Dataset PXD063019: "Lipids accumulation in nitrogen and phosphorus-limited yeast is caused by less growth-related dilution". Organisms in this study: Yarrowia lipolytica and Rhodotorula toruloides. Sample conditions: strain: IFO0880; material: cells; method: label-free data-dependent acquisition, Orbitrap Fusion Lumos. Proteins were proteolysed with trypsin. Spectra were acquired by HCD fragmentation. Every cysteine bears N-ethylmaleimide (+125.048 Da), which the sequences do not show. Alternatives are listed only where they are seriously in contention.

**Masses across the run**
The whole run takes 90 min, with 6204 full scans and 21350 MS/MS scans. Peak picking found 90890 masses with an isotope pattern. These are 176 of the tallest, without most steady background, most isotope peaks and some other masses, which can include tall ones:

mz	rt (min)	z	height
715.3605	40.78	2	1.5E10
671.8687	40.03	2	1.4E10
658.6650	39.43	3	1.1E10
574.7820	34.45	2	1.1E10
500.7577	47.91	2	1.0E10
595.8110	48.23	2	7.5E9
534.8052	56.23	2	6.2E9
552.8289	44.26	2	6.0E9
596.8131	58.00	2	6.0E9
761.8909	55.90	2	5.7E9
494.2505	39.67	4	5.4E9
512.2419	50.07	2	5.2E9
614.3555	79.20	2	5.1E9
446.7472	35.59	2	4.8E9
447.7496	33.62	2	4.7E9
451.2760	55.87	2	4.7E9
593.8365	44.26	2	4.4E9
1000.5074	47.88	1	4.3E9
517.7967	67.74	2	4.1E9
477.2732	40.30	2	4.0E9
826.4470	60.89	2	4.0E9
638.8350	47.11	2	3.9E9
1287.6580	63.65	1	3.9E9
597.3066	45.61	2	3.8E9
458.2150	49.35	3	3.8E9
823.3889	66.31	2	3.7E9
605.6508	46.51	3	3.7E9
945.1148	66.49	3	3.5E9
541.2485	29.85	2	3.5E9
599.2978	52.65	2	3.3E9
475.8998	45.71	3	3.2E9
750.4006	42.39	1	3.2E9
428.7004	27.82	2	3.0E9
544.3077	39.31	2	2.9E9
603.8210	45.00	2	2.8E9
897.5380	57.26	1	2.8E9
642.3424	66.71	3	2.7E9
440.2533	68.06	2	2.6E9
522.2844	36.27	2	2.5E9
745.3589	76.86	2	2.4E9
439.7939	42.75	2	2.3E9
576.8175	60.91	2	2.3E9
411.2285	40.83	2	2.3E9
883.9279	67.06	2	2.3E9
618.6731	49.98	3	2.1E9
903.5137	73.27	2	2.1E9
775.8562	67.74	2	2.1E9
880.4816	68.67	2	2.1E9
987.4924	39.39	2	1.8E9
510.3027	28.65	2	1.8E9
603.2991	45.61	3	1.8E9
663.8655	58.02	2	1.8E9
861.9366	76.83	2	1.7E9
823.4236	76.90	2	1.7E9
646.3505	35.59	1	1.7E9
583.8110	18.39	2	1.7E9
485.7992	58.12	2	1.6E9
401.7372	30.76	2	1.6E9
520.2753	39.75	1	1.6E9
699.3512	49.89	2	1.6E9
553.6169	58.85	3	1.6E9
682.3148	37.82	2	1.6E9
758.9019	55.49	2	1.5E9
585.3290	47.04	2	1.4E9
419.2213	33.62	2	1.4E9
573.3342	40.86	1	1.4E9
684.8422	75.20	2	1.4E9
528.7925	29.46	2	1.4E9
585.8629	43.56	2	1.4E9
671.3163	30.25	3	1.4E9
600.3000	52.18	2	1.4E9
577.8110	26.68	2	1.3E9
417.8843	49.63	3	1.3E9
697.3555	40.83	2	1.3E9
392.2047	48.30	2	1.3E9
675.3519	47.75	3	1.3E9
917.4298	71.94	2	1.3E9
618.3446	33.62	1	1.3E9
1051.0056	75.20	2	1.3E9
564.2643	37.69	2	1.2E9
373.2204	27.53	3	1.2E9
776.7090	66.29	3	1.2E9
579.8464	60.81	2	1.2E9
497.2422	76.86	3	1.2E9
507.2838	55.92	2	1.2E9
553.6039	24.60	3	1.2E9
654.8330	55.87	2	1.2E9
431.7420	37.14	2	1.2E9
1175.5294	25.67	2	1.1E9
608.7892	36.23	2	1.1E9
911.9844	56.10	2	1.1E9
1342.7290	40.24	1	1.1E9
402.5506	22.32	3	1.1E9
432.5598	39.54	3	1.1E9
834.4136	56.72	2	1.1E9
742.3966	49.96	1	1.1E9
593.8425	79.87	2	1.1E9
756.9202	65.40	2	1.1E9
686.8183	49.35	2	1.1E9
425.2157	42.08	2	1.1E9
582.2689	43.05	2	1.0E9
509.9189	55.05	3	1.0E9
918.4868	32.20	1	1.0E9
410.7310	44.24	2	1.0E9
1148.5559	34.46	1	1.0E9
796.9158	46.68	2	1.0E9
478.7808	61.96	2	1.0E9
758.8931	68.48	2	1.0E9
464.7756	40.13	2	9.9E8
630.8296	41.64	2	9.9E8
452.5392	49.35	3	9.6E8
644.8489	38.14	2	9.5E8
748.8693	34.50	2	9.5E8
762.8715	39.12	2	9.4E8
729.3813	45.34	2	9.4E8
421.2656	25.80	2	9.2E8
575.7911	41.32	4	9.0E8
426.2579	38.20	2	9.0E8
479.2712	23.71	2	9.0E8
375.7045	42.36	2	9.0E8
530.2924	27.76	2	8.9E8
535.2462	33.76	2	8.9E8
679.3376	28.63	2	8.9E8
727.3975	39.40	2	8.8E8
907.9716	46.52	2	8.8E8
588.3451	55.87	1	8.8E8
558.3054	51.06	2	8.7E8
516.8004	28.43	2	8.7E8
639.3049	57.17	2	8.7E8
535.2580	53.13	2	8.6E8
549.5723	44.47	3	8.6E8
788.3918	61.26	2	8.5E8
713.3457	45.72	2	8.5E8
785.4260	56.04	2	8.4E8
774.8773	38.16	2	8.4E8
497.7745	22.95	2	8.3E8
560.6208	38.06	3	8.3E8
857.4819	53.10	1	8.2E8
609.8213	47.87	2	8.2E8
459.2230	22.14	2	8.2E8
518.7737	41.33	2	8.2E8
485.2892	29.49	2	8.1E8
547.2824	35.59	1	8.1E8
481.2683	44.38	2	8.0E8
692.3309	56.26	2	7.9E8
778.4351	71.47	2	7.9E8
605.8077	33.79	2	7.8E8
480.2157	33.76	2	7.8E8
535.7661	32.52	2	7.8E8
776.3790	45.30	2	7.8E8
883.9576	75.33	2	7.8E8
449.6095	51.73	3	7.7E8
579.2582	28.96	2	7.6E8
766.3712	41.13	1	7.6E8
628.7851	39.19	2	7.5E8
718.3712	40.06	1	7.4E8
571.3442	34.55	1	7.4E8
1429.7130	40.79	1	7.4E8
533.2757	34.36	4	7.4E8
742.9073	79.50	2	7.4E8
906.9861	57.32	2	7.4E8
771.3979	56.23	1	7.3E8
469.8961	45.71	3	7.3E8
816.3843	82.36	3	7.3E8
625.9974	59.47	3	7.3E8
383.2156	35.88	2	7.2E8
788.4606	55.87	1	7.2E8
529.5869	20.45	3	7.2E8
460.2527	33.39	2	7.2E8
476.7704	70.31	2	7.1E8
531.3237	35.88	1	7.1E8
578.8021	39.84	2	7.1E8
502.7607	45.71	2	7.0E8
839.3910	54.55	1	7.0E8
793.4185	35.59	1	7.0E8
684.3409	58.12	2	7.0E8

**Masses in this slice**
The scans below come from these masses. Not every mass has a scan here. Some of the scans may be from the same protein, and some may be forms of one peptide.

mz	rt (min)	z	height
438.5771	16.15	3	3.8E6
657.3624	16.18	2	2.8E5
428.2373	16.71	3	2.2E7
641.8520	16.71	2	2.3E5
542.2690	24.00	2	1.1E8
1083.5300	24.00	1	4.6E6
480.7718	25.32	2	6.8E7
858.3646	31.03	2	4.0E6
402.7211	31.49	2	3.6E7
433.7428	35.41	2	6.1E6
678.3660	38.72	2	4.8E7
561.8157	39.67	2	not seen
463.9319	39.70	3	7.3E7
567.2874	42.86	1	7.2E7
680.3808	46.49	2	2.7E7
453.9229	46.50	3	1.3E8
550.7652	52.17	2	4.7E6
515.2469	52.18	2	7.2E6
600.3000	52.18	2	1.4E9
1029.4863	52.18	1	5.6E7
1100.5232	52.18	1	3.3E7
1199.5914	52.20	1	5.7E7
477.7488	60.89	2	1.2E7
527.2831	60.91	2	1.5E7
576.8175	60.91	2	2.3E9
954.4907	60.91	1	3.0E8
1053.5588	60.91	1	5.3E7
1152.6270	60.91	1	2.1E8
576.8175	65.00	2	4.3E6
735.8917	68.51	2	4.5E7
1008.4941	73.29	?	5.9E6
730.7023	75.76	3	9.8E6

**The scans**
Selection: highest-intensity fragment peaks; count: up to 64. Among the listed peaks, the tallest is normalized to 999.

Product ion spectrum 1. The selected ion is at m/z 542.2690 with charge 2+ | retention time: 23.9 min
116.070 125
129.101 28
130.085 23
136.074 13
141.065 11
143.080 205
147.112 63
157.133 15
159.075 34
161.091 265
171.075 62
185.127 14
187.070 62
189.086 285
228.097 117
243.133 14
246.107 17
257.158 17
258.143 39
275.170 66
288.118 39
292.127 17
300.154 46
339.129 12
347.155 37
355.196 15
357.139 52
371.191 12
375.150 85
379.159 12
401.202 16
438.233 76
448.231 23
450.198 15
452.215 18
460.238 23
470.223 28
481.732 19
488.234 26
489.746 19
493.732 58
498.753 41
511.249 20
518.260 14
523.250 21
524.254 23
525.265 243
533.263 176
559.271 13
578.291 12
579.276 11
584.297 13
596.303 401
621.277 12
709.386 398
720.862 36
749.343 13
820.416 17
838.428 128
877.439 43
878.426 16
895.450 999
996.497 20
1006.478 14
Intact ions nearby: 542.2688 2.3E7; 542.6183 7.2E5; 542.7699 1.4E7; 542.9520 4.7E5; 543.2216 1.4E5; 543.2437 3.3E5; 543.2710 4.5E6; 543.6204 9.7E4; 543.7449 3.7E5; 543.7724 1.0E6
Sequence: STGELASYQK (0.99)
Explained peaks: {"895.450": "y8", "596.303": "y5", "709.386": "y6", "189.086": "b2", "161.091": "a2", "525.265": "y4", "533.263": "parent-H2O^2+", "838.428": "y7", "228.097": "b3-H2O", "375.150": "b4", "438.233": "y3", "275.170": "y2", "147.112": "y1", "171.075": "b2-H2O", "187.070": "int GE", "357.139": "b4-H2O", "300.154": "int GEL", "877.439": "y8-H2O", "498.753": "y9^2+", "288.118": "int TGE", "258.143": "y2-NH3", "347.155": "a4", "159.075": "int TG", "129.101": "y1-H2O", "470.223": "b5-H2O", "488.234": "b5", "460.238": "a5", "130.085": "y1-NH3", "448.231": "y8^2+", "996.497": "y9", "489.746": "y9-H2O^2+", "246.107": "b3", "820.416": "y7-H2O", "257.158": "y2-H2O", "292.127": "int YQ", "878.426": "y8-NH3", "401.202": "int TGEL", "355.196": "y6^2+", "450.198": "int ASYQ", "157.133": "int LA-CO", "243.133": "int EL", "185.127": "int LA", "559.271": "b6", "136.074": "immonium Y", "379.159": "int SYQ", "371.191": "int GELA", "578.291": "y5-H2O", "579.276": "y5-NH3", "141.065": "int TG-H2O"}

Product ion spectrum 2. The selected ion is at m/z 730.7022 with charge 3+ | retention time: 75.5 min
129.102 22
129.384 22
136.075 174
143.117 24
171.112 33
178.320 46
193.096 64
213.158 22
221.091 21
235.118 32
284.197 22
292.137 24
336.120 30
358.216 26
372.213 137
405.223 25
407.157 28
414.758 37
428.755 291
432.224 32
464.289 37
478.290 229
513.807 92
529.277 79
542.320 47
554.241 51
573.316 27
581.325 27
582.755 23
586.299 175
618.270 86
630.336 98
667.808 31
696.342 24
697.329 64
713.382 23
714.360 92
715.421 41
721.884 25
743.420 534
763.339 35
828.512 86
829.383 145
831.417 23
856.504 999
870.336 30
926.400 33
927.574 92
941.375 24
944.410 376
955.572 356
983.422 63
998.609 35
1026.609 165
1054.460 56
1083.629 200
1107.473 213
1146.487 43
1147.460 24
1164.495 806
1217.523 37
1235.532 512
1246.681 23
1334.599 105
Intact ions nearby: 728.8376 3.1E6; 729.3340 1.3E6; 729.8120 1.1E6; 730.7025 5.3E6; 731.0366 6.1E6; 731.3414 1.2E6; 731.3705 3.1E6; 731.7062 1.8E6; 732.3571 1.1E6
Sequence: RPYGVGLLVAGYDDQGPHLY (0.99)
Explained peaks: {"856.504": "b8", "1164.495": "y10", "743.420": "b7", "1235.532": "y11", "944.410": "y8", "955.572": "b9", "428.755": "b8^2+", "478.290": "b9^2+", "1107.473": "y9", "1083.629": "b11", "586.299": "y5", "136.075": "immonium Y", "1026.609": "b10", "829.383": "y7", "372.213": "b7^2+", "1334.599": "y12", "630.336": "b6", "513.807": "b10^2+", "714.360": "y6", "927.574": "a9", "618.270": "y11^2+", "828.512": "a8", "529.277": "y4", "697.329": "y6-NH3", "193.096": "int YG-CO", "554.241": "y9^2+", "542.320": "b11^2+", "1146.487": "y10-H2O", "715.421": "a7", "1217.523": "y11-H2O", "998.609": "a10", "171.112": "int GL", "926.400": "y8-H2O", "432.224": "y3", "235.118": "int PH", "667.808": "y12^2+", "336.120": "int GYD", "407.157": "int AGYD", "573.316": "b5", "405.223": "int GPHL", "143.117": "int GL-CO", "1147.460": "y10-NH3", "831.417": "b16^2+", "582.755": "y10^2+", "213.158": "int LV", "284.197": "int GLL", "221.091": "int YG"}

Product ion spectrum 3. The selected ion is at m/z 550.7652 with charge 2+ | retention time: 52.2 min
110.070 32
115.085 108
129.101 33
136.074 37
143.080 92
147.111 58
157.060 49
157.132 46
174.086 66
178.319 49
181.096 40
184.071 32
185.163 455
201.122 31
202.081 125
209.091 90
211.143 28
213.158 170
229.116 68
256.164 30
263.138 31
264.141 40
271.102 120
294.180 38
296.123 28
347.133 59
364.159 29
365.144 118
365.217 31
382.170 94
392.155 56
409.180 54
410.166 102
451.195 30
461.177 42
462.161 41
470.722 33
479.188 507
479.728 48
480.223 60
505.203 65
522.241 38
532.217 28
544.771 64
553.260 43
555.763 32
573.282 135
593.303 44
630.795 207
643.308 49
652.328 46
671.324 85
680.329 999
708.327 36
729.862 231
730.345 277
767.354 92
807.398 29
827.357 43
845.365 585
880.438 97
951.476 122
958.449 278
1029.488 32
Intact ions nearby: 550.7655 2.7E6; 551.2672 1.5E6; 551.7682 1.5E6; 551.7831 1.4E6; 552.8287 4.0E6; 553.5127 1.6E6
Sequence: AAIDSYDAFK (0.99)
Explained peaks: {"845.365": "y7", "958.449": "y8", "730.345": "y6", "115.085": "a2", "143.080": "b2", "147.111": "y1", "643.308": "y5", "479.728": "y8^2+", "827.357": "y7-H2O", "294.180": "y2", "136.074": "immonium Y", "470.722": "y8-H2O^2+", "129.101": "y1-H2O", "1029.488": "y9", "365.217": "y3", "256.164": "b3"}

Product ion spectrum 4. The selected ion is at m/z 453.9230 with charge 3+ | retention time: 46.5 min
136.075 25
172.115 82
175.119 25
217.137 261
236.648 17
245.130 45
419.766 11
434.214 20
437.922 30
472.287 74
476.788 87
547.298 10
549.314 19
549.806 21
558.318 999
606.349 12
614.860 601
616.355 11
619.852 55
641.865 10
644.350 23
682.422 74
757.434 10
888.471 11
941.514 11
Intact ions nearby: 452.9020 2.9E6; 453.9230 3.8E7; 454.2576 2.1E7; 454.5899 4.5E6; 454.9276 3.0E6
Sequence: MLYNRPLPISR (0.99)
Explained peaks: {"558.318": "y9^2+", "614.860": "y10^2+", "217.137": "a2", "476.788": "y8^2+", "682.422": "y6", "472.287": "y4", "245.130": "b2", "175.119": "y1", "136.075": "immonium Y", "549.806": "b9^2+", "434.214": "int YNR", "549.314": "y9-H2O^2+", "236.648": "y4^2+", "606.349": "y10-NH3^2+", "419.766": "y7^2+", "888.471": "b7", "547.298": "int LYNR"}

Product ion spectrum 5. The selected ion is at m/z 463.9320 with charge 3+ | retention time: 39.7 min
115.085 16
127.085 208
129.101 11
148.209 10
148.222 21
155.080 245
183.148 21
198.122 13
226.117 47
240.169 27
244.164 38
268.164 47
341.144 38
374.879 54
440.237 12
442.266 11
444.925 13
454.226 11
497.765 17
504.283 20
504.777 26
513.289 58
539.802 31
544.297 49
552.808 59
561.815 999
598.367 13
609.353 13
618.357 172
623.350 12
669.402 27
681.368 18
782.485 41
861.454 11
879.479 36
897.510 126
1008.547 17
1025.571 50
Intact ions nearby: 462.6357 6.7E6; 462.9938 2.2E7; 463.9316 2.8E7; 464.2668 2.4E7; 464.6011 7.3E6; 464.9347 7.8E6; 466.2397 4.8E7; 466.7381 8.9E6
Sequence: GPLPQDLARPTPK (0.99)
Explained peaks: {"561.815": "y10^2+", "155.080": "b2", "127.085": "a2", "618.357": "y11^2+", "897.510": "y8", "552.808": "y10-H2O^2+", "513.289": "y9^2+", "374.879": "y10^3+", "1025.571": "y9", "268.164": "b3", "226.117": "int PQ", "782.485": "y7", "244.164": "y2", "341.144": "int PQD", "669.402": "y6", "240.169": "a3", "504.777": "y9-NH3^2+", "504.283": "y9-H2O^2+", "681.368": "int PQDLAR", "1008.547": "y9-NH3", "609.353": "y11-H2O^2+", "444.925": "y12^3+", "198.122": "int PQ-CO", "598.367": "y5", "442.266": "y4", "454.226": "int LPQD", "129.101": "y1-H2O"}

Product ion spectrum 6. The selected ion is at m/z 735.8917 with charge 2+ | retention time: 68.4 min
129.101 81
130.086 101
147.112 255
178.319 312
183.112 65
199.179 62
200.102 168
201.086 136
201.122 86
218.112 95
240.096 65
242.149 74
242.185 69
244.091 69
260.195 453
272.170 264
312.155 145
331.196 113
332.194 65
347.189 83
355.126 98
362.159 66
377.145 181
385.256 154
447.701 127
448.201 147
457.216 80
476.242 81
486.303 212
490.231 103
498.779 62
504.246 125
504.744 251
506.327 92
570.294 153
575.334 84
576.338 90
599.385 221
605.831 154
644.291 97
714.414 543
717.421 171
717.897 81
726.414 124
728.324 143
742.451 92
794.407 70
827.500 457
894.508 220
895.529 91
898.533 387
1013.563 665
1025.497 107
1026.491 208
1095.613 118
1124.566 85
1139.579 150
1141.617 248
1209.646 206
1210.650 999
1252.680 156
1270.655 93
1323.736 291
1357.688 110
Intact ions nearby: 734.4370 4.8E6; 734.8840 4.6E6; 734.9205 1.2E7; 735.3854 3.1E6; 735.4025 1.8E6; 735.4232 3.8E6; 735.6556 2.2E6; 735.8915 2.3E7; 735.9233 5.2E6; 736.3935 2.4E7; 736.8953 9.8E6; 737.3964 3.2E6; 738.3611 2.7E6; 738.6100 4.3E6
Sequence: LSEQDAIDLTLPR (0.99)
Explained peaks: {"1013.563": "y9", "714.414": "y6", "827.500": "y7", "898.533": "y8", "272.170": "y2", "1141.617": "y10", "599.385": "y5", "486.303": "y4", "385.256": "y3", "312.155": "b3-H2O", "1357.688": "y12", "644.291": "b6", "1270.655": "y11", "201.122": "b2", "183.112": "b2-H2O", "498.779": "y9-NH3^2+"}

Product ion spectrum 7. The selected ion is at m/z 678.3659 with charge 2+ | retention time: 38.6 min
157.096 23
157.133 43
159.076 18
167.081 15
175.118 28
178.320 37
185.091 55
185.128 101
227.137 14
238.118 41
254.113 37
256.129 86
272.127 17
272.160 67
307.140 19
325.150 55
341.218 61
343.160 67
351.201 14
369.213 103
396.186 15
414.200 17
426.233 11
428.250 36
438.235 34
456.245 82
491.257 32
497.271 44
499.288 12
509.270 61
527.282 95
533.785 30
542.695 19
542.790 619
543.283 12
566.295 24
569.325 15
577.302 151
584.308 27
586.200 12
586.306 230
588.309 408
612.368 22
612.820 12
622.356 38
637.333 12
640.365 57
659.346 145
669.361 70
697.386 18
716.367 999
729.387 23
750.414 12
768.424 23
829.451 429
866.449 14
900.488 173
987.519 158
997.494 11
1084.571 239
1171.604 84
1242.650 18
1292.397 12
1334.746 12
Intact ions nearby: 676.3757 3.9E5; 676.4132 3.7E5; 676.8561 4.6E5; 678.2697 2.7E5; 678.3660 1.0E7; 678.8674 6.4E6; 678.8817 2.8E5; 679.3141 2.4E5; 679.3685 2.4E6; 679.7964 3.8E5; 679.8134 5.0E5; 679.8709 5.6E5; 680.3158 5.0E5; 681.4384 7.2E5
Sequence: LASPSAIGAPSSAAR (0.99)
Explained peaks: {"716.367": "y8", "542.790": "y12^2+", "829.451": "y9", "588.309": "y6", "1084.571": "y12", "586.306": "y13^2+", "900.488": "y10", "987.519": "y11", "577.302": "y13-H2O^2+", "659.346": "y7", "369.213": "b4", "185.128": "b2", "527.282": "b6", "256.129": "int ASP", "1171.604": "y13", "456.245": "b5", "669.361": "parent-H2O^2+", "272.160": "b3", "343.160": "int ASPS", "509.270": "b6-H2O", "341.218": "a4", "640.365": "b7", "185.091": "int SP", "497.271": "int PSAIGA", "157.133": "a2", "238.118": "int ASP-H2O", "622.356": "b7-H2O", "428.250": "a5", "438.235": "b5-H2O", "491.257": "y5", "533.785": "y12-H2O^2+", "175.118": "y1", "768.424": "b9", "157.096": "int SP-CO", "612.368": "a7", "159.076": "int AS", "1242.650": "y14", "697.386": "b8", "414.200": "int PSSAA", "167.081": "int SP-H2O", "351.201": "b4-H2O", "612.820": "y14-H2O^2+", "750.414": "b9-H2O", "499.288": "a6", "426.233": "int PSAIG"}

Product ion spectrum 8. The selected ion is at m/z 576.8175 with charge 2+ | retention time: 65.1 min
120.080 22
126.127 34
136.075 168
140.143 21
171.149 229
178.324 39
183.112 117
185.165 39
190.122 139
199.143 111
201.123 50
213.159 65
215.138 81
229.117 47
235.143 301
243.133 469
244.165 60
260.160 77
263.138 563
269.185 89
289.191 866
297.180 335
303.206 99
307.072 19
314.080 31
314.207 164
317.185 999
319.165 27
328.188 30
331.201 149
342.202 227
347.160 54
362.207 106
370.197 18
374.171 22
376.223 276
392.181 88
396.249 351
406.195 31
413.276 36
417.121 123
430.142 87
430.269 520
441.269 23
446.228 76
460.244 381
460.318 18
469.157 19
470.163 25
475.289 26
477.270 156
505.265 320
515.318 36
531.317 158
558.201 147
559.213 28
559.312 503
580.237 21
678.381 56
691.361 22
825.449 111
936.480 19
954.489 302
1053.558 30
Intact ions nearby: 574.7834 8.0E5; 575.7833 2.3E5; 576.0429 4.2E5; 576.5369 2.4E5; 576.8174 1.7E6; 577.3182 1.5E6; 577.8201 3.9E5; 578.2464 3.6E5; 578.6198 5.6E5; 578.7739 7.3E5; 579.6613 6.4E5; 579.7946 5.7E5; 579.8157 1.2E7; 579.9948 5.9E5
Sequence: VVEFYSALPK (0.90)
Explained peaks: {"954.489": "y8", "171.149": "a2", "136.075": "immonium Y", "199.143": "b2", "825.449": "y7", "244.165": "y2", "678.381": "y6", "515.318": "y5", "1053.558": "y9", "328.188": "b3", "120.080": "immonium F", "936.480": "y8-H2O"}

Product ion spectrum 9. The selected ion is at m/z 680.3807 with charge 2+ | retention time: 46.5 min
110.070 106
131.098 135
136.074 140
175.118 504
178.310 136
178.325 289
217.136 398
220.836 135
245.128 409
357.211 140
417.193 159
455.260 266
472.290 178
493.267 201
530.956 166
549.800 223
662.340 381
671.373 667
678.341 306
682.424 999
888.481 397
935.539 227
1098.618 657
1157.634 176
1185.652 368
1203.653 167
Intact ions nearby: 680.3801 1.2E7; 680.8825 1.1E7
Same neutral mass as scan 4, in a different charge state and at about the same time. Shared peaks include scan 4's b2, b7, b9^2+, y1, y4 and y6.
Sequence: MLYNRPLPISR (0.99)
Explained peaks: {"682.424": "y6", "671.373": "parent-H2O^2+", "1098.618": "b9", "175.118": "y1", "245.128": "b2", "217.136": "a2", "888.481": "b7", "1185.652": "b10", "678.341": "b5", "455.260": "y4-NH3", "935.539": "y8-NH3", "549.800": "b9^2+", "493.267": "b8^2+", "472.290": "y4", "136.074": "immonium Y"}

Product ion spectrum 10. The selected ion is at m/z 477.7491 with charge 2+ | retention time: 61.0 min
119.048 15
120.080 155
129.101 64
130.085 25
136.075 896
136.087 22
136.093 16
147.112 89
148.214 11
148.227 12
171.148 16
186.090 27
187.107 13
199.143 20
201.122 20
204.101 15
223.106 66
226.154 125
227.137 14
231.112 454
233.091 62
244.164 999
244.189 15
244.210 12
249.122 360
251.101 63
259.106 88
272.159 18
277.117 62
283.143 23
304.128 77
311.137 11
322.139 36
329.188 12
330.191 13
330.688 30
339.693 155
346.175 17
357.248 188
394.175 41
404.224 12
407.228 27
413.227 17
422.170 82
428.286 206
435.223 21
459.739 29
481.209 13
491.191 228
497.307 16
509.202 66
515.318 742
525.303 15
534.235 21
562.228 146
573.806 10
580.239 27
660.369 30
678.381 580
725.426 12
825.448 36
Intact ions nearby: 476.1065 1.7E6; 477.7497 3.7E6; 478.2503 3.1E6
Against scan 8, the neutral mass is about 198.14 Da lighter. Recurring here: scan 8's y2, y5, y6 and y7.
Sequence: EFYSALPK (0.99)
Explained peaks: {"244.164": "y2", "136.075": "immonium Y", "515.318": "y5", "678.381": "y6", "249.122": "a2", "428.286": "y4", "357.248": "y3", "339.693": "y6^2+", "120.080": "immonium F", "226.154": "y2-H2O", "147.112": "y1", "259.106": "b2-H2O", "422.170": "b3-H2O", "304.128": "int YSA-H2O", "223.106": "int YS-CO", "509.202": "b4-H2O", "129.101": "y1-H2O", "251.101": "int YS", "233.091": "int YS-H2O", "277.117": "b2", "825.448": "y7", "322.139": "int YSA", "330.688": "y6-H2O^2+", "660.369": "y6-H2O", "580.239": "b5-H2O", "130.085": "y1-NH3", "283.143": "int FY-CO", "435.223": "int YSAL", "272.159": "int SAL", "413.227": "y7^2+", "497.307": "y5-H2O", "227.137": "y2-NH3", "404.224": "y7-H2O^2+", "311.137": "int FY"}

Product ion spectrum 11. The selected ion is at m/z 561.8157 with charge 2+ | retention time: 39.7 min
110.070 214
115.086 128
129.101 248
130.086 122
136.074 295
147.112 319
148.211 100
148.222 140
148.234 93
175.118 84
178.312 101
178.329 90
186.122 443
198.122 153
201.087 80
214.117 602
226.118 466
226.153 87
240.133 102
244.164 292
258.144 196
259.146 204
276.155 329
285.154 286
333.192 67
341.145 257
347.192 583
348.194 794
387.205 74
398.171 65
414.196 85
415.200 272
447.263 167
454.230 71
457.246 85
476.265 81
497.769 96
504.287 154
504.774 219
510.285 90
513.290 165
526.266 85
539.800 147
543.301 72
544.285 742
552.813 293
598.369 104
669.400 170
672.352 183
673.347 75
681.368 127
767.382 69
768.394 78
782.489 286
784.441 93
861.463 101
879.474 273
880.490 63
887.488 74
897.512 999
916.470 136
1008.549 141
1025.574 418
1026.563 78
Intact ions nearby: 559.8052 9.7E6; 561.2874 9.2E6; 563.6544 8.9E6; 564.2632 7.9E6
Compared with scan 5, this peptide measures about 267.16 Da lighter. The peaks in common include that scan's y2, y5, y6, y7, y8, y9 and y9^2+.
Sequence: PQDLARPTPK (0.99)
Explained peaks: {"897.512": "y8", "226.118": "b2", "1025.574": "y9", "147.112": "y1", "552.813": "parent-H2O^2+", "244.164": "y2", "782.489": "y7", "879.474": "b8", "341.145": "b3", "129.101": "y1-H2O", "504.774": "y9-NH3^2+", "669.400": "y6", "513.290": "y9^2+", "504.287": "y9-H2O^2+", "198.122": "a2", "1008.549": "y9-NH3", "681.368": "b6", "130.086": "y1-NH3", "598.369": "y5", "861.463": "b8-H2O", "226.153": "y2-H2O", "454.230": "b4", "880.490": "y8-NH3"}

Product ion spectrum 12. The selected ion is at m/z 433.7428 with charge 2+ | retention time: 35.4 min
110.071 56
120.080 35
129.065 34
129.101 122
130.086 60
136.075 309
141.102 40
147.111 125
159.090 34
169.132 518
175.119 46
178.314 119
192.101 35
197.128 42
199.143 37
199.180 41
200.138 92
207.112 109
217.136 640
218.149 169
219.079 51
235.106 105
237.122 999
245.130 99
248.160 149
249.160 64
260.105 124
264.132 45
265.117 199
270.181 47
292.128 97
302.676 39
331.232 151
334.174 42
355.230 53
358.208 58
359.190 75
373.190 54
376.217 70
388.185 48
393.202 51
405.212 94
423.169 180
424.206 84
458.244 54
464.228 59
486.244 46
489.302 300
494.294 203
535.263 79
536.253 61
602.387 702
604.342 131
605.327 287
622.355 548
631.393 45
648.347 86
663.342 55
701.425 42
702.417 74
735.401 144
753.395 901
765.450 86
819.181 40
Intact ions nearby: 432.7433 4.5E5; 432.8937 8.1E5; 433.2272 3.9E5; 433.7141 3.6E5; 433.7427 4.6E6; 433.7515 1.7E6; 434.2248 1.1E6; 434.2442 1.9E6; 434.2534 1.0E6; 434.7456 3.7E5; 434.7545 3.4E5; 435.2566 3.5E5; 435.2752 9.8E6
Sequence: IMQYIAK (0.95)
Explained peaks: {"753.395": "y6", "217.136": "a2", "622.355": "y5", "136.075": "immonium Y", "605.327": "y5-NH3", "494.294": "y4", "423.169": "int MQY", "218.149": "y2", "331.232": "y3", "147.111": "y1", "129.101": "y1-H2O", "245.130": "b2", "405.212": "int QYI", "200.138": "y2-H2O", "536.253": "b4", "130.086": "y1-NH3", "373.190": "b3"}
Another precursor seems to contribute: TYILQTK, charge 2, m/z 433.75; its peaks: y2 248.160, b2 265.117, y3 376.217, y4 489.302, y5 602.387, y6 765.450

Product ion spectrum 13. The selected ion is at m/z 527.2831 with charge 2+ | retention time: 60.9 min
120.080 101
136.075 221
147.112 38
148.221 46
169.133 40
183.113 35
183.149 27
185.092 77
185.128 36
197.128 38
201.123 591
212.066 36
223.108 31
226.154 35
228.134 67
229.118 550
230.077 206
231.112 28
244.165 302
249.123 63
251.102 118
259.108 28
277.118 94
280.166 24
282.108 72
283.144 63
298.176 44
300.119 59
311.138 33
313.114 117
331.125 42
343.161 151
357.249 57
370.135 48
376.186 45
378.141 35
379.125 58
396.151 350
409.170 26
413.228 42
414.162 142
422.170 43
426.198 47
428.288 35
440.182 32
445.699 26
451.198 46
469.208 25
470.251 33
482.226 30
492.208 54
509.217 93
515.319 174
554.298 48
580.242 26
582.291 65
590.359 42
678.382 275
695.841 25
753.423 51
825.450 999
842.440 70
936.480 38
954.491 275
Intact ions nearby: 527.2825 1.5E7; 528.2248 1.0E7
Compared with scan 10, this peptide measures about 99.07 Da heavier. The two peak together, so the shorter may have broken off the longer in the ion source. The peaks in common include scan 10's y1, y2, y3, y4, y5, y6, y7 and y7^2+. Moved by the same mass: that scan's b2 to 376.186 (b3 here).
Sequence: VEFYSALPK (0.99)
Explained peaks: {"825.450": "y7", "201.123": "a2", "229.118": "b2", "244.165": "y2", "954.491": "y8", "678.382": "y6", "136.075": "immonium Y", "515.319": "y5", "251.102": "int YS", "120.080": "immonium F", "277.118": "int EF", "283.144": "int FY-CO", "249.123": "int EF-CO", "357.249": "y3", "376.186": "b3", "422.170": "int EFY-H2O", "413.228": "y7^2+", "936.480": "y8-H2O", "147.112": "y1", "185.128": "int AL", "226.154": "y2-H2O", "428.288": "y4", "311.138": "int FY", "440.182": "int EFY", "223.108": "int YS-CO", "259.108": "int EF-H2O", "469.208": "int FYSA"}

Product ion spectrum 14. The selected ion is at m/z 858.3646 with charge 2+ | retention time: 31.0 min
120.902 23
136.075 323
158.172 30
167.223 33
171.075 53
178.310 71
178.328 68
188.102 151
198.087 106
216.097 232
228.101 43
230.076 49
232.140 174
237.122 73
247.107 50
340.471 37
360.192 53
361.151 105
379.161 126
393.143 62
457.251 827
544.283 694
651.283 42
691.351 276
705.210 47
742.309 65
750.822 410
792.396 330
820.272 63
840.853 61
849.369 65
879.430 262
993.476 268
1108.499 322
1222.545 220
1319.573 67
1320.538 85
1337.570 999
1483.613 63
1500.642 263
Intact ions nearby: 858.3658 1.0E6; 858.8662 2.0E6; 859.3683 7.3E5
Sequence: NTYDNDNSTFSPQGR (0.99)
Explained peaks: {"1337.570": "y12", "457.251": "y4", "544.283": "y5", "750.822": "y13^2+", "792.396": "y7", "136.075": "immonium Y", "1108.499": "y10", "691.351": "y6", "993.476": "y9", "1500.642": "y13", "879.430": "y8", "216.097": "b2", "1222.545": "y11", "232.140": "y2", "188.102": "a2", "379.161": "b3", "198.087": "b2-H2O", "361.151": "b3-H2O", "1320.538": "y12-NH3", "1319.573": "y12-H2O", "742.309": "y13-NH3^2+", "849.369": "parent-H2O^2+", "820.272": "b7-NH3", "1483.613": "y13-NH3", "393.143": "int YDN", "230.076": "int DN"}

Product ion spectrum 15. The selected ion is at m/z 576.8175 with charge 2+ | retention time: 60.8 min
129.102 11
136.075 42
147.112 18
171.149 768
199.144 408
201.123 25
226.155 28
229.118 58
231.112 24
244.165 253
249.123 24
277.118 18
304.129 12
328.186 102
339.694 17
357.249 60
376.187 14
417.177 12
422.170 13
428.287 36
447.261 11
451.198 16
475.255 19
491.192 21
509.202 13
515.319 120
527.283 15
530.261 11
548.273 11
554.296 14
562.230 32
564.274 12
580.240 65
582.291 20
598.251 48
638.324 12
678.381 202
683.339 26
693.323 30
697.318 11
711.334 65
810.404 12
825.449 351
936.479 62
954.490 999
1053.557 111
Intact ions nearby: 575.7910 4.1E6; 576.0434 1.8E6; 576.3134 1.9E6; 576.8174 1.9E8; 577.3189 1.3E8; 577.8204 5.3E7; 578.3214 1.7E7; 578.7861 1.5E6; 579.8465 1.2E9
Same precursor as scan 8, but 4 min earlier. Recurring here: that scan's b2, b3, y2, y5, y6, y7, y8 and y9.
Sequence: VVEFYSALPK (0.99)
Explained peaks: {"954.490": "y8", "171.149": "a2", "199.144": "b2", "825.449": "y7", "244.165": "y2", "678.381": "y6", "515.319": "y5", "1053.557": "y9", "328.186": "b3", "936.479": "y8-H2O", "357.249": "y3", "229.118": "int VE", "136.075": "immonium Y", "428.287": "y4", "226.155": "y2-H2O", "201.123": "int VE-CO", "249.123": "int EF-CO", "475.255": "b4", "277.118": "int EF", "147.112": "y1", "339.694": "y6^2+", "527.283": "y9^2+", "376.187": "int VEF", "638.324": "b5", "447.261": "a4", "129.102": "y1-H2O"}

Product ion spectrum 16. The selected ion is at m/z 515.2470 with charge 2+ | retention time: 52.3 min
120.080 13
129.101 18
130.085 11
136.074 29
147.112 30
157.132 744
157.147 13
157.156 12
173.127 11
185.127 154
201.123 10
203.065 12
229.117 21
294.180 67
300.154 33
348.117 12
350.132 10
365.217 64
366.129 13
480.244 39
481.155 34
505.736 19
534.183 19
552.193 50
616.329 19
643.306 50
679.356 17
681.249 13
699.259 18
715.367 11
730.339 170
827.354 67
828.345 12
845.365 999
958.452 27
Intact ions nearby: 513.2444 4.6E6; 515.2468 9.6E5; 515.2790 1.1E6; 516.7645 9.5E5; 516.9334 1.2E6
Relative to scan 3, this peptide measures about 71.04 Da lighter. The two peak together, so the shorter may have broken off the longer in the ion source. Shared peaks include scan 3's y1, y2, y3, y5, y6, y7 and y8. Shifted by that mass: scan 3's b3 to 185.127 (b2 here).
Sequence: AIDSYDAFK (0.99)
Explained peaks: {"845.365": "y7", "157.132": "a2", "730.339": "y6", "185.127": "b2", "827.354": "y7-H2O", "294.180": "y2", "365.217": "y3", "643.306": "y5", "480.244": "y4", "481.155": "int DSYD", "300.154": "b3", "147.112": "y1", "136.074": "immonium Y", "958.452": "y8", "229.117": "int ID", "129.101": "y1-H2O", "366.129": "int DSY", "120.080": "immonium F", "348.117": "int DSY-H2O", "203.065": "int DS", "828.345": "y7-NH3", "130.085": "y1-NH3", "350.132": "int YDA", "201.123": "int ID-CO"}

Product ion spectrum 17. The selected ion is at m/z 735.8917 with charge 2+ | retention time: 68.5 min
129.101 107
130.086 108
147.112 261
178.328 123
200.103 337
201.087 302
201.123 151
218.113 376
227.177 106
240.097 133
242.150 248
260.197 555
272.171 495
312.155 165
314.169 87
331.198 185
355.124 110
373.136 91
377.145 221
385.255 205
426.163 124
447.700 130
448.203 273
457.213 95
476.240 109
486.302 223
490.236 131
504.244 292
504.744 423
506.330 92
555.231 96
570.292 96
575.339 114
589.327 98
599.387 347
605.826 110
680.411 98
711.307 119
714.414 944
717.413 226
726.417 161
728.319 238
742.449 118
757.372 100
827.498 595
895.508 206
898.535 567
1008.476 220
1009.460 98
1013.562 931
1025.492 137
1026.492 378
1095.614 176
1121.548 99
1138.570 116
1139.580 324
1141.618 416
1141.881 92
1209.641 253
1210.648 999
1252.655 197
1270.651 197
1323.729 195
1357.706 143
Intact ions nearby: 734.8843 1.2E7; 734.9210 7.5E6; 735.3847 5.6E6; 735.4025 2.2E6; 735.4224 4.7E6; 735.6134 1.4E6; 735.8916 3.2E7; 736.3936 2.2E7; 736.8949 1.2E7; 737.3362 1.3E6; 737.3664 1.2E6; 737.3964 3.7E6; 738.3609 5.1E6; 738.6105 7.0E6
The same precursor as scan 6 and at about the same time. Recurring here: scan 6's y5, y6, y7, y8, y9, y10, y11 and y12.
Sequence: LSEQDAIDLTLPR (0.99)
Explained peaks: {"714.414": "y6", "1013.562": "y9", "827.498": "y7", "898.535": "y8", "272.171": "y2", "1141.618": "y10", "599.387": "y5", "486.302": "y4", "385.255": "y3", "1252.655": "y11-H2O", "1270.651": "y11", "312.155": "b3-H2O", "201.123": "b2", "1357.706": "y12", "355.124": "int EQD-H2O", "757.372": "b7", "373.136": "int EQD"}

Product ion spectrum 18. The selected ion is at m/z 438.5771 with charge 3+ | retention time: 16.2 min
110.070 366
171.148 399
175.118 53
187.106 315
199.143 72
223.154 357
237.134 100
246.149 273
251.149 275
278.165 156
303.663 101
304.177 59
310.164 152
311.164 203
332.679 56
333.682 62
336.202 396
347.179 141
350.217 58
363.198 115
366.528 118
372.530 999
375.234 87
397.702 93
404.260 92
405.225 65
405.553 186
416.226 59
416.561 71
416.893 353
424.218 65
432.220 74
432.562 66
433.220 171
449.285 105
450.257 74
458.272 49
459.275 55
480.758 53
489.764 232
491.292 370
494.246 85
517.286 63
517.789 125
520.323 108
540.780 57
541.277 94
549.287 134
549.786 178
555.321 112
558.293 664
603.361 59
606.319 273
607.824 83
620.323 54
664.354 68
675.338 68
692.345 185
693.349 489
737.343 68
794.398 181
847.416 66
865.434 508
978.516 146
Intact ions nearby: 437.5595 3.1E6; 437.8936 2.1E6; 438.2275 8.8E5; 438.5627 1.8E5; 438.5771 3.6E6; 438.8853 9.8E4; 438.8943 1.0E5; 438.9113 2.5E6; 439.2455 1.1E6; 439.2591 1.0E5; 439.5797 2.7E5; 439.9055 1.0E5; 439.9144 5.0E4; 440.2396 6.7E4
Sequence: VVHIATSDSTRK (0.99)
Explained peaks: {"372.530": "y10^3+", "558.293": "y10^2+", "865.434": "y8", "693.349": "y6", "171.148": "a2", "336.202": "b3", "491.292": "y4", "110.070": "immonium H", "223.154": "int HI-CO", "251.149": "int HI", "246.149": "y4^2+", "606.319": "y5", "489.764": "y9^2+", "405.553": "y11^3+", "794.398": "y7", "549.786": "y10-H2O^2+ isotope", "433.220": "y8^2+", "978.516": "y9", "347.179": "y6^2+", "549.287": "y10-H2O^2+", "520.323": "b5", "449.285": "b4", "303.663": "y5^2+", "237.134": "int VH", "397.702": "y7^2+", "404.260": "y3", "607.824": "y11^2+", "199.143": "b2", "675.338": "y6-H2O", "847.416": "y8-H2O", "424.218": "y8-H2O^2+", "603.361": "b6-H2O", "350.217": "int VHI", "480.758": "y9-H2O^2+"}

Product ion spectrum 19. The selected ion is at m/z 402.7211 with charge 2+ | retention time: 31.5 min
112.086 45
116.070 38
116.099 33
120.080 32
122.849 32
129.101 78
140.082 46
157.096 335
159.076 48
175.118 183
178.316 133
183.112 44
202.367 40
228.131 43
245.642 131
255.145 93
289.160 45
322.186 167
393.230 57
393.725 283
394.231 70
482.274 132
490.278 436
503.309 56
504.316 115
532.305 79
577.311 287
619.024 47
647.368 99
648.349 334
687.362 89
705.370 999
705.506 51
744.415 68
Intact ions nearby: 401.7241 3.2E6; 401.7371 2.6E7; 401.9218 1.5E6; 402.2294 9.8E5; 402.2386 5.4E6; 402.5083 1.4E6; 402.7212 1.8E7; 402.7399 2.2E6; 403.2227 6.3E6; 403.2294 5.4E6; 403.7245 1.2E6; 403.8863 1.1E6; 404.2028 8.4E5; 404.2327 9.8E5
Sequence: VGASPFAR (0.99)
Explained peaks: {"705.370": "y7", "490.278": "y4", "157.096": "b2", "648.349": "y6", "577.311": "y5", "175.118": "y1", "245.642": "y4^2+", "687.362": "y7-H2O", "129.101": "a2", "393.230": "y3", "159.076": "int AS", "289.160": "y5^2+", "112.086": "immonium R-NH3", "228.131": "b3", "120.080": "immonium F"}

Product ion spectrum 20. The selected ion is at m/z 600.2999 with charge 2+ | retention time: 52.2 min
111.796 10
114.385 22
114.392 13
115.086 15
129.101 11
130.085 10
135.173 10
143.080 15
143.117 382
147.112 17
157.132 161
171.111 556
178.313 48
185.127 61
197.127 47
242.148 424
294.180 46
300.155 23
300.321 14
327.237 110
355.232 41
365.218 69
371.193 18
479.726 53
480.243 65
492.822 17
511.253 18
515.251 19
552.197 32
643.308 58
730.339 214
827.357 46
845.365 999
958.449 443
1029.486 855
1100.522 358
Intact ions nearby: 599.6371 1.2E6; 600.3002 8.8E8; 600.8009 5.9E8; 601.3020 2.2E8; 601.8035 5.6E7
Relative to scan 3, the neutral mass is about 99.07 Da heavier. The two peak together, so the shorter may have broken off the longer in the ion source. The peaks in common include scan 3's y2, y3, y5, y6, y7, y8, y8^2+ and y9. Shifted by that mass: that scan's b2 to 242.148 (b3 here), b3 to 355.232 (b4 here).
Sequence: VAAIDSYDAFK (0.99)
Explained peaks: {"845.365": "y7", "1029.486": "y9", "171.111": "b2", "958.449": "y8", "242.148": "b3", "143.117": "a2", "1100.522": "y10", "730.339": "y6", "157.132": "int AI-CO", "327.237": "a4", "365.218": "y3", "480.243": "y4", "185.127": "int AI", "643.308": "y5", "479.726": "y8^2+", "294.180": "y2", "827.357": "y7-H2O", "355.232": "b4", "300.155": "int AID", "515.251": "y9^2+", "371.193": "int AAID", "147.112": "y1", "115.086": "int AA-CO", "143.080": "int AA", "129.101": "y1-H2O", "130.085": "y1-NH3"}

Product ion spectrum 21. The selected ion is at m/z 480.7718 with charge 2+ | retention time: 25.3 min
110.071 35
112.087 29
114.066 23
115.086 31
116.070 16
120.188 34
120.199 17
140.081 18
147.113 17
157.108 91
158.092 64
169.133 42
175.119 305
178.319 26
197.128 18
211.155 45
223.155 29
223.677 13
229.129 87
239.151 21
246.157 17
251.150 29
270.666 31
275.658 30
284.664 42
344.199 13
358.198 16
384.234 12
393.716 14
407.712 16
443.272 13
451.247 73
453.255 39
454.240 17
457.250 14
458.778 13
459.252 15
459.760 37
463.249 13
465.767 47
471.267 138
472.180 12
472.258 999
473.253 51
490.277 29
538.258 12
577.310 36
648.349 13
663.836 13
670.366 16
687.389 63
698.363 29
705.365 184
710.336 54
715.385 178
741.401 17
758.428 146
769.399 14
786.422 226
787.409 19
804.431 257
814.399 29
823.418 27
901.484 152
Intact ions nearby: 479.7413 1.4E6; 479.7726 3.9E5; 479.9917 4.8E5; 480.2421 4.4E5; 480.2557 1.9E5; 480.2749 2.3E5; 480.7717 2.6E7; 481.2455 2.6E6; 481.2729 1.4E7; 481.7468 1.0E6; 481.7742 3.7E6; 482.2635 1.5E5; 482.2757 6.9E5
Against scan 19, this peptide measures about 156.10 Da heavier. Recurring here: scan 19's y1, y4, y5, y6 and y7. Moved by the same mass: that scan's b3 to 384.234 (b4 here).
Sequence: RVGASPFAR (0.99)
Explained peaks: {"472.258": "parent-NH3^2+", "175.119": "y1", "804.431": "y8", "786.422": "b8", "705.365": "y7", "715.385": "b7", "758.428": "a8", "471.267": "b5", "157.108": "y1-H2O", "229.129": "y2-NH3", "158.092": "y1-NH3", "687.389": "a7", "473.253": "y4-NH3", "284.664": "b6^2+", "453.255": "b5-H2O", "577.310": "y5", "275.658": "b6-H2O^2+", "698.363": "b7-NH3", "490.277": "y4", "112.087": "immonium R-NH3", "239.151": "b2-NH3", "787.409": "y8-NH3", "454.240": "b5-NH3", "246.157": "y2", "358.198": "b7^2+", "769.399": "b8-NH3", "393.716": "b8^2+", "648.349": "y6", "443.272": "a5", "384.234": "b4"}

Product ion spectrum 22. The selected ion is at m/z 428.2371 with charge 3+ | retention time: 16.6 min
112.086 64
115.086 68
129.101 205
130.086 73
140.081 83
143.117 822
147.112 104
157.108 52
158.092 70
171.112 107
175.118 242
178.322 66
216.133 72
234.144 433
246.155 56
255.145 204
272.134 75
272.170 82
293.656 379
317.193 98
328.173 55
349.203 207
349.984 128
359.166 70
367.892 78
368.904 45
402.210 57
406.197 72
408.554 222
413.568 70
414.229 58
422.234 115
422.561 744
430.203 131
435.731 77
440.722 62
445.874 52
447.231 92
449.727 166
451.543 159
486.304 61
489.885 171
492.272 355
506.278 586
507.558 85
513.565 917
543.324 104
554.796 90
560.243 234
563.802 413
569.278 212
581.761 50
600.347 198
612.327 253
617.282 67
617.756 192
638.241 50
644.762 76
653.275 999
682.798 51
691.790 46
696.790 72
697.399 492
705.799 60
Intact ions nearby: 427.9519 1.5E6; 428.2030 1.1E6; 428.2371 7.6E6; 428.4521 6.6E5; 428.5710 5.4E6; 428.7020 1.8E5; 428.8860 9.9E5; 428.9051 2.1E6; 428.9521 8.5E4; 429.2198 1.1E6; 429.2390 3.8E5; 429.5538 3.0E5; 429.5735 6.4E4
Sequence: RDSARPGGTLPR (0.99)
Explained peaks: {"422.561": "parent-NH3^3+", "697.399": "y7", "563.802": "y11^2+", "293.656": "b5^2+", "175.118": "y1", "569.278": "b5-NH3", "349.203": "y7^2+", "255.145": "y2-NH3", "600.347": "y6", "449.727": "b9^2+", "430.203": "b4", "422.234": "parent-H2O^3+", "543.324": "y5", "554.796": "b11^2+", "272.170": "y2", "272.134": "b2", "158.092": "y1-NH3", "359.166": "b3", "112.086": "immonium R-NH3", "440.722": "b9-H2O^2+", "486.304": "y4", "402.210": "a4", "157.108": "y1-H2O"}

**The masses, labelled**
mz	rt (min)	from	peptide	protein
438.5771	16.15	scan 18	VVHIATSDSTRK	BY PROTMAP: gi|472585702|gb|EMS23253.1| mitogen-activated protein kinase kinase 1 [Rhodosporidium toruloides NP11] gi|647400611|emb|CDR46244.1| RHTO0S12e01992g1_1 [Rhodosporidium toruloides] (A0A0K3CP79)
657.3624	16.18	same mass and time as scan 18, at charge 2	VVHIATSDSTRK	BY PROTMAP: gi|472585702|gb|EMS23253.1| mitogen-activated protein kinase kinase 1 [Rhodosporidium toruloides NP11] gi|647400611|emb|CDR46244.1| RHTO0S12e01992g1_1 [Rhodosporidium toruloides] (A0A0K3CP79)
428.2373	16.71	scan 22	RDSARPGGTLPR	BY PROTMAP: gi|472585702|gb|EMS23253.1| mitogen-activated protein kinase kinase 1 [Rhodosporidium toruloides NP11] gi|647400611|emb|CDR46244.1| RHTO0S12e01992g1_1 [Rhodosporidium toruloides] (A0A0K3CP79)
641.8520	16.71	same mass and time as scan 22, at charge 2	RDSARPGGTLPR	BY PROTMAP: gi|472585702|gb|EMS23253.1| mitogen-activated protein kinase kinase 1 [Rhodosporidium toruloides NP11] gi|647400611|emb|CDR46244.1| RHTO0S12e01992g1_1 [Rhodosporidium toruloides] (A0A0K3CP79)
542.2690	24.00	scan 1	STGELASYQK	BY PROTMAP: gi|472586140|gb|EMS23668.1| 20S proteasome subunit alpha 6 [Rhodosporidium toruloides NP11] gi|647397774|emb|CDR41021.1| RHTO0S05e10924g1_1 [Rhodosporidium toruloides] (A0A0K3CNP1)
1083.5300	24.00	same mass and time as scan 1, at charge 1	STGELASYQK	BY PROTMAP: gi|472586140|gb|EMS23668.1| 20S proteasome subunit alpha 6 [Rhodosporidium toruloides NP11] gi|647397774|emb|CDR41021.1| RHTO0S05e10924g1_1 [Rhodosporidium toruloides] (A0A0K3CNP1)
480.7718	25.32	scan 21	RVGASPFAR	BY PROTMAP: gi|472585380|gb|EMS22934.1| F-type H+-transporting ATPase subunit f [Rhodosporidium toruloides NP11] (A0A0K3CLQ4)
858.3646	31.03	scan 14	NTYDNDNSTFSPQGR	BY PROTMAP: gi|472586140|gb|EMS23668.1| 20S proteasome subunit alpha 6 [Rhodosporidium toruloides NP11] gi|647397774|emb|CDR41021.1| RHTO0S05e10924g1_1 [Rhodosporidium toruloides] (A0A0K3CNP1)
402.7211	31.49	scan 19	VGASPFAR	BY PROTMAP: gi|472585380|gb|EMS22934.1| F-type H+-transporting ATPase subunit f [Rhodosporidium toruloides NP11] (A0A0K3CLQ4)
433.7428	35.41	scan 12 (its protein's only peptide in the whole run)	IMQYIAK	FGENESH: predicted gene_2.191 protein (A0A0K3CDA2) (rests on one peptide)
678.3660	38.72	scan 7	LASPSAIGAPSSAAR	BY PROTMAP: gi|472585380|gb|EMS22934.1| F-type H+-transporting ATPase subunit f [Rhodosporidium toruloides NP11] (A0A0K3CLQ4)
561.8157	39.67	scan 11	PQDLARPTPK	BY PROTMAP: gi|472585702|gb|EMS23253.1| mitogen-activated protein kinase kinase 1 [Rhodosporidium toruloides NP11] gi|647400611|emb|CDR46244.1| RHTO0S12e01992g1_1 [Rhodosporidium toruloides] (A0A0K3CP79)
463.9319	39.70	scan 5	GPLPQDLARPTPK	BY PROTMAP: gi|472585702|gb|EMS23253.1| mitogen-activated protein kinase kinase 1 [Rhodosporidium toruloides NP11] gi|647400611|emb|CDR46244.1| RHTO0S12e01992g1_1 [Rhodosporidium toruloides] (A0A0K3CP79)
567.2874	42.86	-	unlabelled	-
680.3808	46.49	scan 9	MLYNRPLPISR	BY PROTMAP: gi|472586140|gb|EMS23668.1| 20S proteasome subunit alpha 6 [Rhodosporidium toruloides NP11] gi|647397774|emb|CDR41021.1| RHTO0S05e10924g1_1 [Rhodosporidium toruloides] (A0A0K3CNP1)
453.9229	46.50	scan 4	MLYNRPLPISR	BY PROTMAP: gi|472586140|gb|EMS23668.1| 20S proteasome subunit alpha 6 [Rhodosporidium toruloides NP11] gi|647397774|emb|CDR41021.1| RHTO0S05e10924g1_1 [Rhodosporidium toruloides] (A0A0K3CNP1)
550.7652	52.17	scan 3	AAIDSYDAFK	Thioredoxin (A0A0K3C808)
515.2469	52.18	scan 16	AIDSYDAFK	Thioredoxin (A0A0K3C808)
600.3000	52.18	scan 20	VAAIDSYDAFK	Thioredoxin (A0A0K3C808)
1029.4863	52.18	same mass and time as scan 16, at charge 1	AIDSYDAFK	Thioredoxin (A0A0K3C808)
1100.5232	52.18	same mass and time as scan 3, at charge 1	AAIDSYDAFK	Thioredoxin (A0A0K3C808)
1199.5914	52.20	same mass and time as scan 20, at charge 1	VAAIDSYDAFK	Thioredoxin (A0A0K3C808)
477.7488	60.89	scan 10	EFYSALPK	BY PROTMAP: gi|472585380|gb|EMS22934.1| F-type H+-transporting ATPase subunit f [Rhodosporidium toruloides NP11] (A0A0K3CLQ4)
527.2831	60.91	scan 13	VEFYSALPK	BY PROTMAP: gi|472585380|gb|EMS22934.1| F-type H+-transporting ATPase subunit f [Rhodosporidium toruloides NP11] (A0A0K3CLQ4)
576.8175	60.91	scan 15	VVEFYSALPK	BY PROTMAP: gi|472585380|gb|EMS22934.1| F-type H+-transporting ATPase subunit f [Rhodosporidium toruloides NP11] (A0A0K3CLQ4)
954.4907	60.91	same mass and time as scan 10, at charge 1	EFYSALPK	BY PROTMAP: gi|472585380|gb|EMS22934.1| F-type H+-transporting ATPase subunit f [Rhodosporidium toruloides NP11] (A0A0K3CLQ4)
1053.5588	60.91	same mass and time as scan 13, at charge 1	VEFYSALPK	BY PROTMAP: gi|472585380|gb|EMS22934.1| F-type H+-transporting ATPase subunit f [Rhodosporidium toruloides NP11] (A0A0K3CLQ4)
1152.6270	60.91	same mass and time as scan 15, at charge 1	VVEFYSALPK	BY PROTMAP: gi|472585380|gb|EMS22934.1| F-type H+-transporting ATPase subunit f [Rhodosporidium toruloides NP11] (A0A0K3CLQ4)
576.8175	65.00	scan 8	VVEFYSALPK	BY PROTMAP: gi|472585380|gb|EMS22934.1| F-type H+-transporting ATPase subunit f [Rhodosporidium toruloides NP11] (A0A0K3CLQ4)
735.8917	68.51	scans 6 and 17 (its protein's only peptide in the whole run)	LSEQDAIDLTLPR	DNA replication complex GINS protein PSF3 (A0A0K3CDS8) (rests on one peptide)
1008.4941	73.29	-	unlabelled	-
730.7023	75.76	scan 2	RPYGVGLLVAGYDDQGPHLY	BY PROTMAP: gi|472586140|gb|EMS23668.1| 20S proteasome subunit alpha 6 [Rhodosporidium toruloides NP11] gi|647397774|emb|CDR41021.1| RHTO0S05e10924g1_1 [Rhodosporidium toruloides] (A0A0K3CNP1)

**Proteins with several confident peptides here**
- Scans 1, 2, 4, 9 and 14: 4 peptides of BY PROTMAP: gi|472586140|gb|EMS23668.1| 20S proteasome subunit alpha 6 [Rhodosporidium toruloides NP11] gi|647397774|emb|CDR41021.1| RHTO0S05e10924g1_1 [Rhodosporidium toruloides] (FGENESH: predicted gene_12.313, A0A0K3CNP1). These scans cover residues 4-18, 52-61, 97-107 and 126-145 of its 312 residues.
- Scans 3, 16 and 20: 3 peptides of Thioredoxin (FGENESH: predicted gene_1.491, A0A0K3C808). These scans cover residues 2-12 of its 108 residues.
- Scans 5, 11, 18 and 22: 4 peptides of BY PROTMAP: gi|472585702|gb|EMS23253.1| mitogen-activated protein kinase kinase 1 [Rhodosporidium toruloides NP11] gi|647400611|emb|CDR46244.1| RHTO0S12e01992g1_1 [Rhodosporidium toruloides] (FGENESH: predicted gene_14.184, A0A0K3CP79). These scans cover residues 165-176, 396-407 and 473-485 of its 511 residues.
- Scans 7, 8, 10, 13, 15, 19 and 21: 6 peptides of BY PROTMAP: gi|472585380|gb|EMS22934.1| F-type H+-transporting ATPase subunit f [Rhodosporidium toruloides NP11] (FGENESH: predicted gene_11.225, A0A0K3CLQ4). These scans cover residues 12-26, 30-39 and 46-54 of its 95 residues.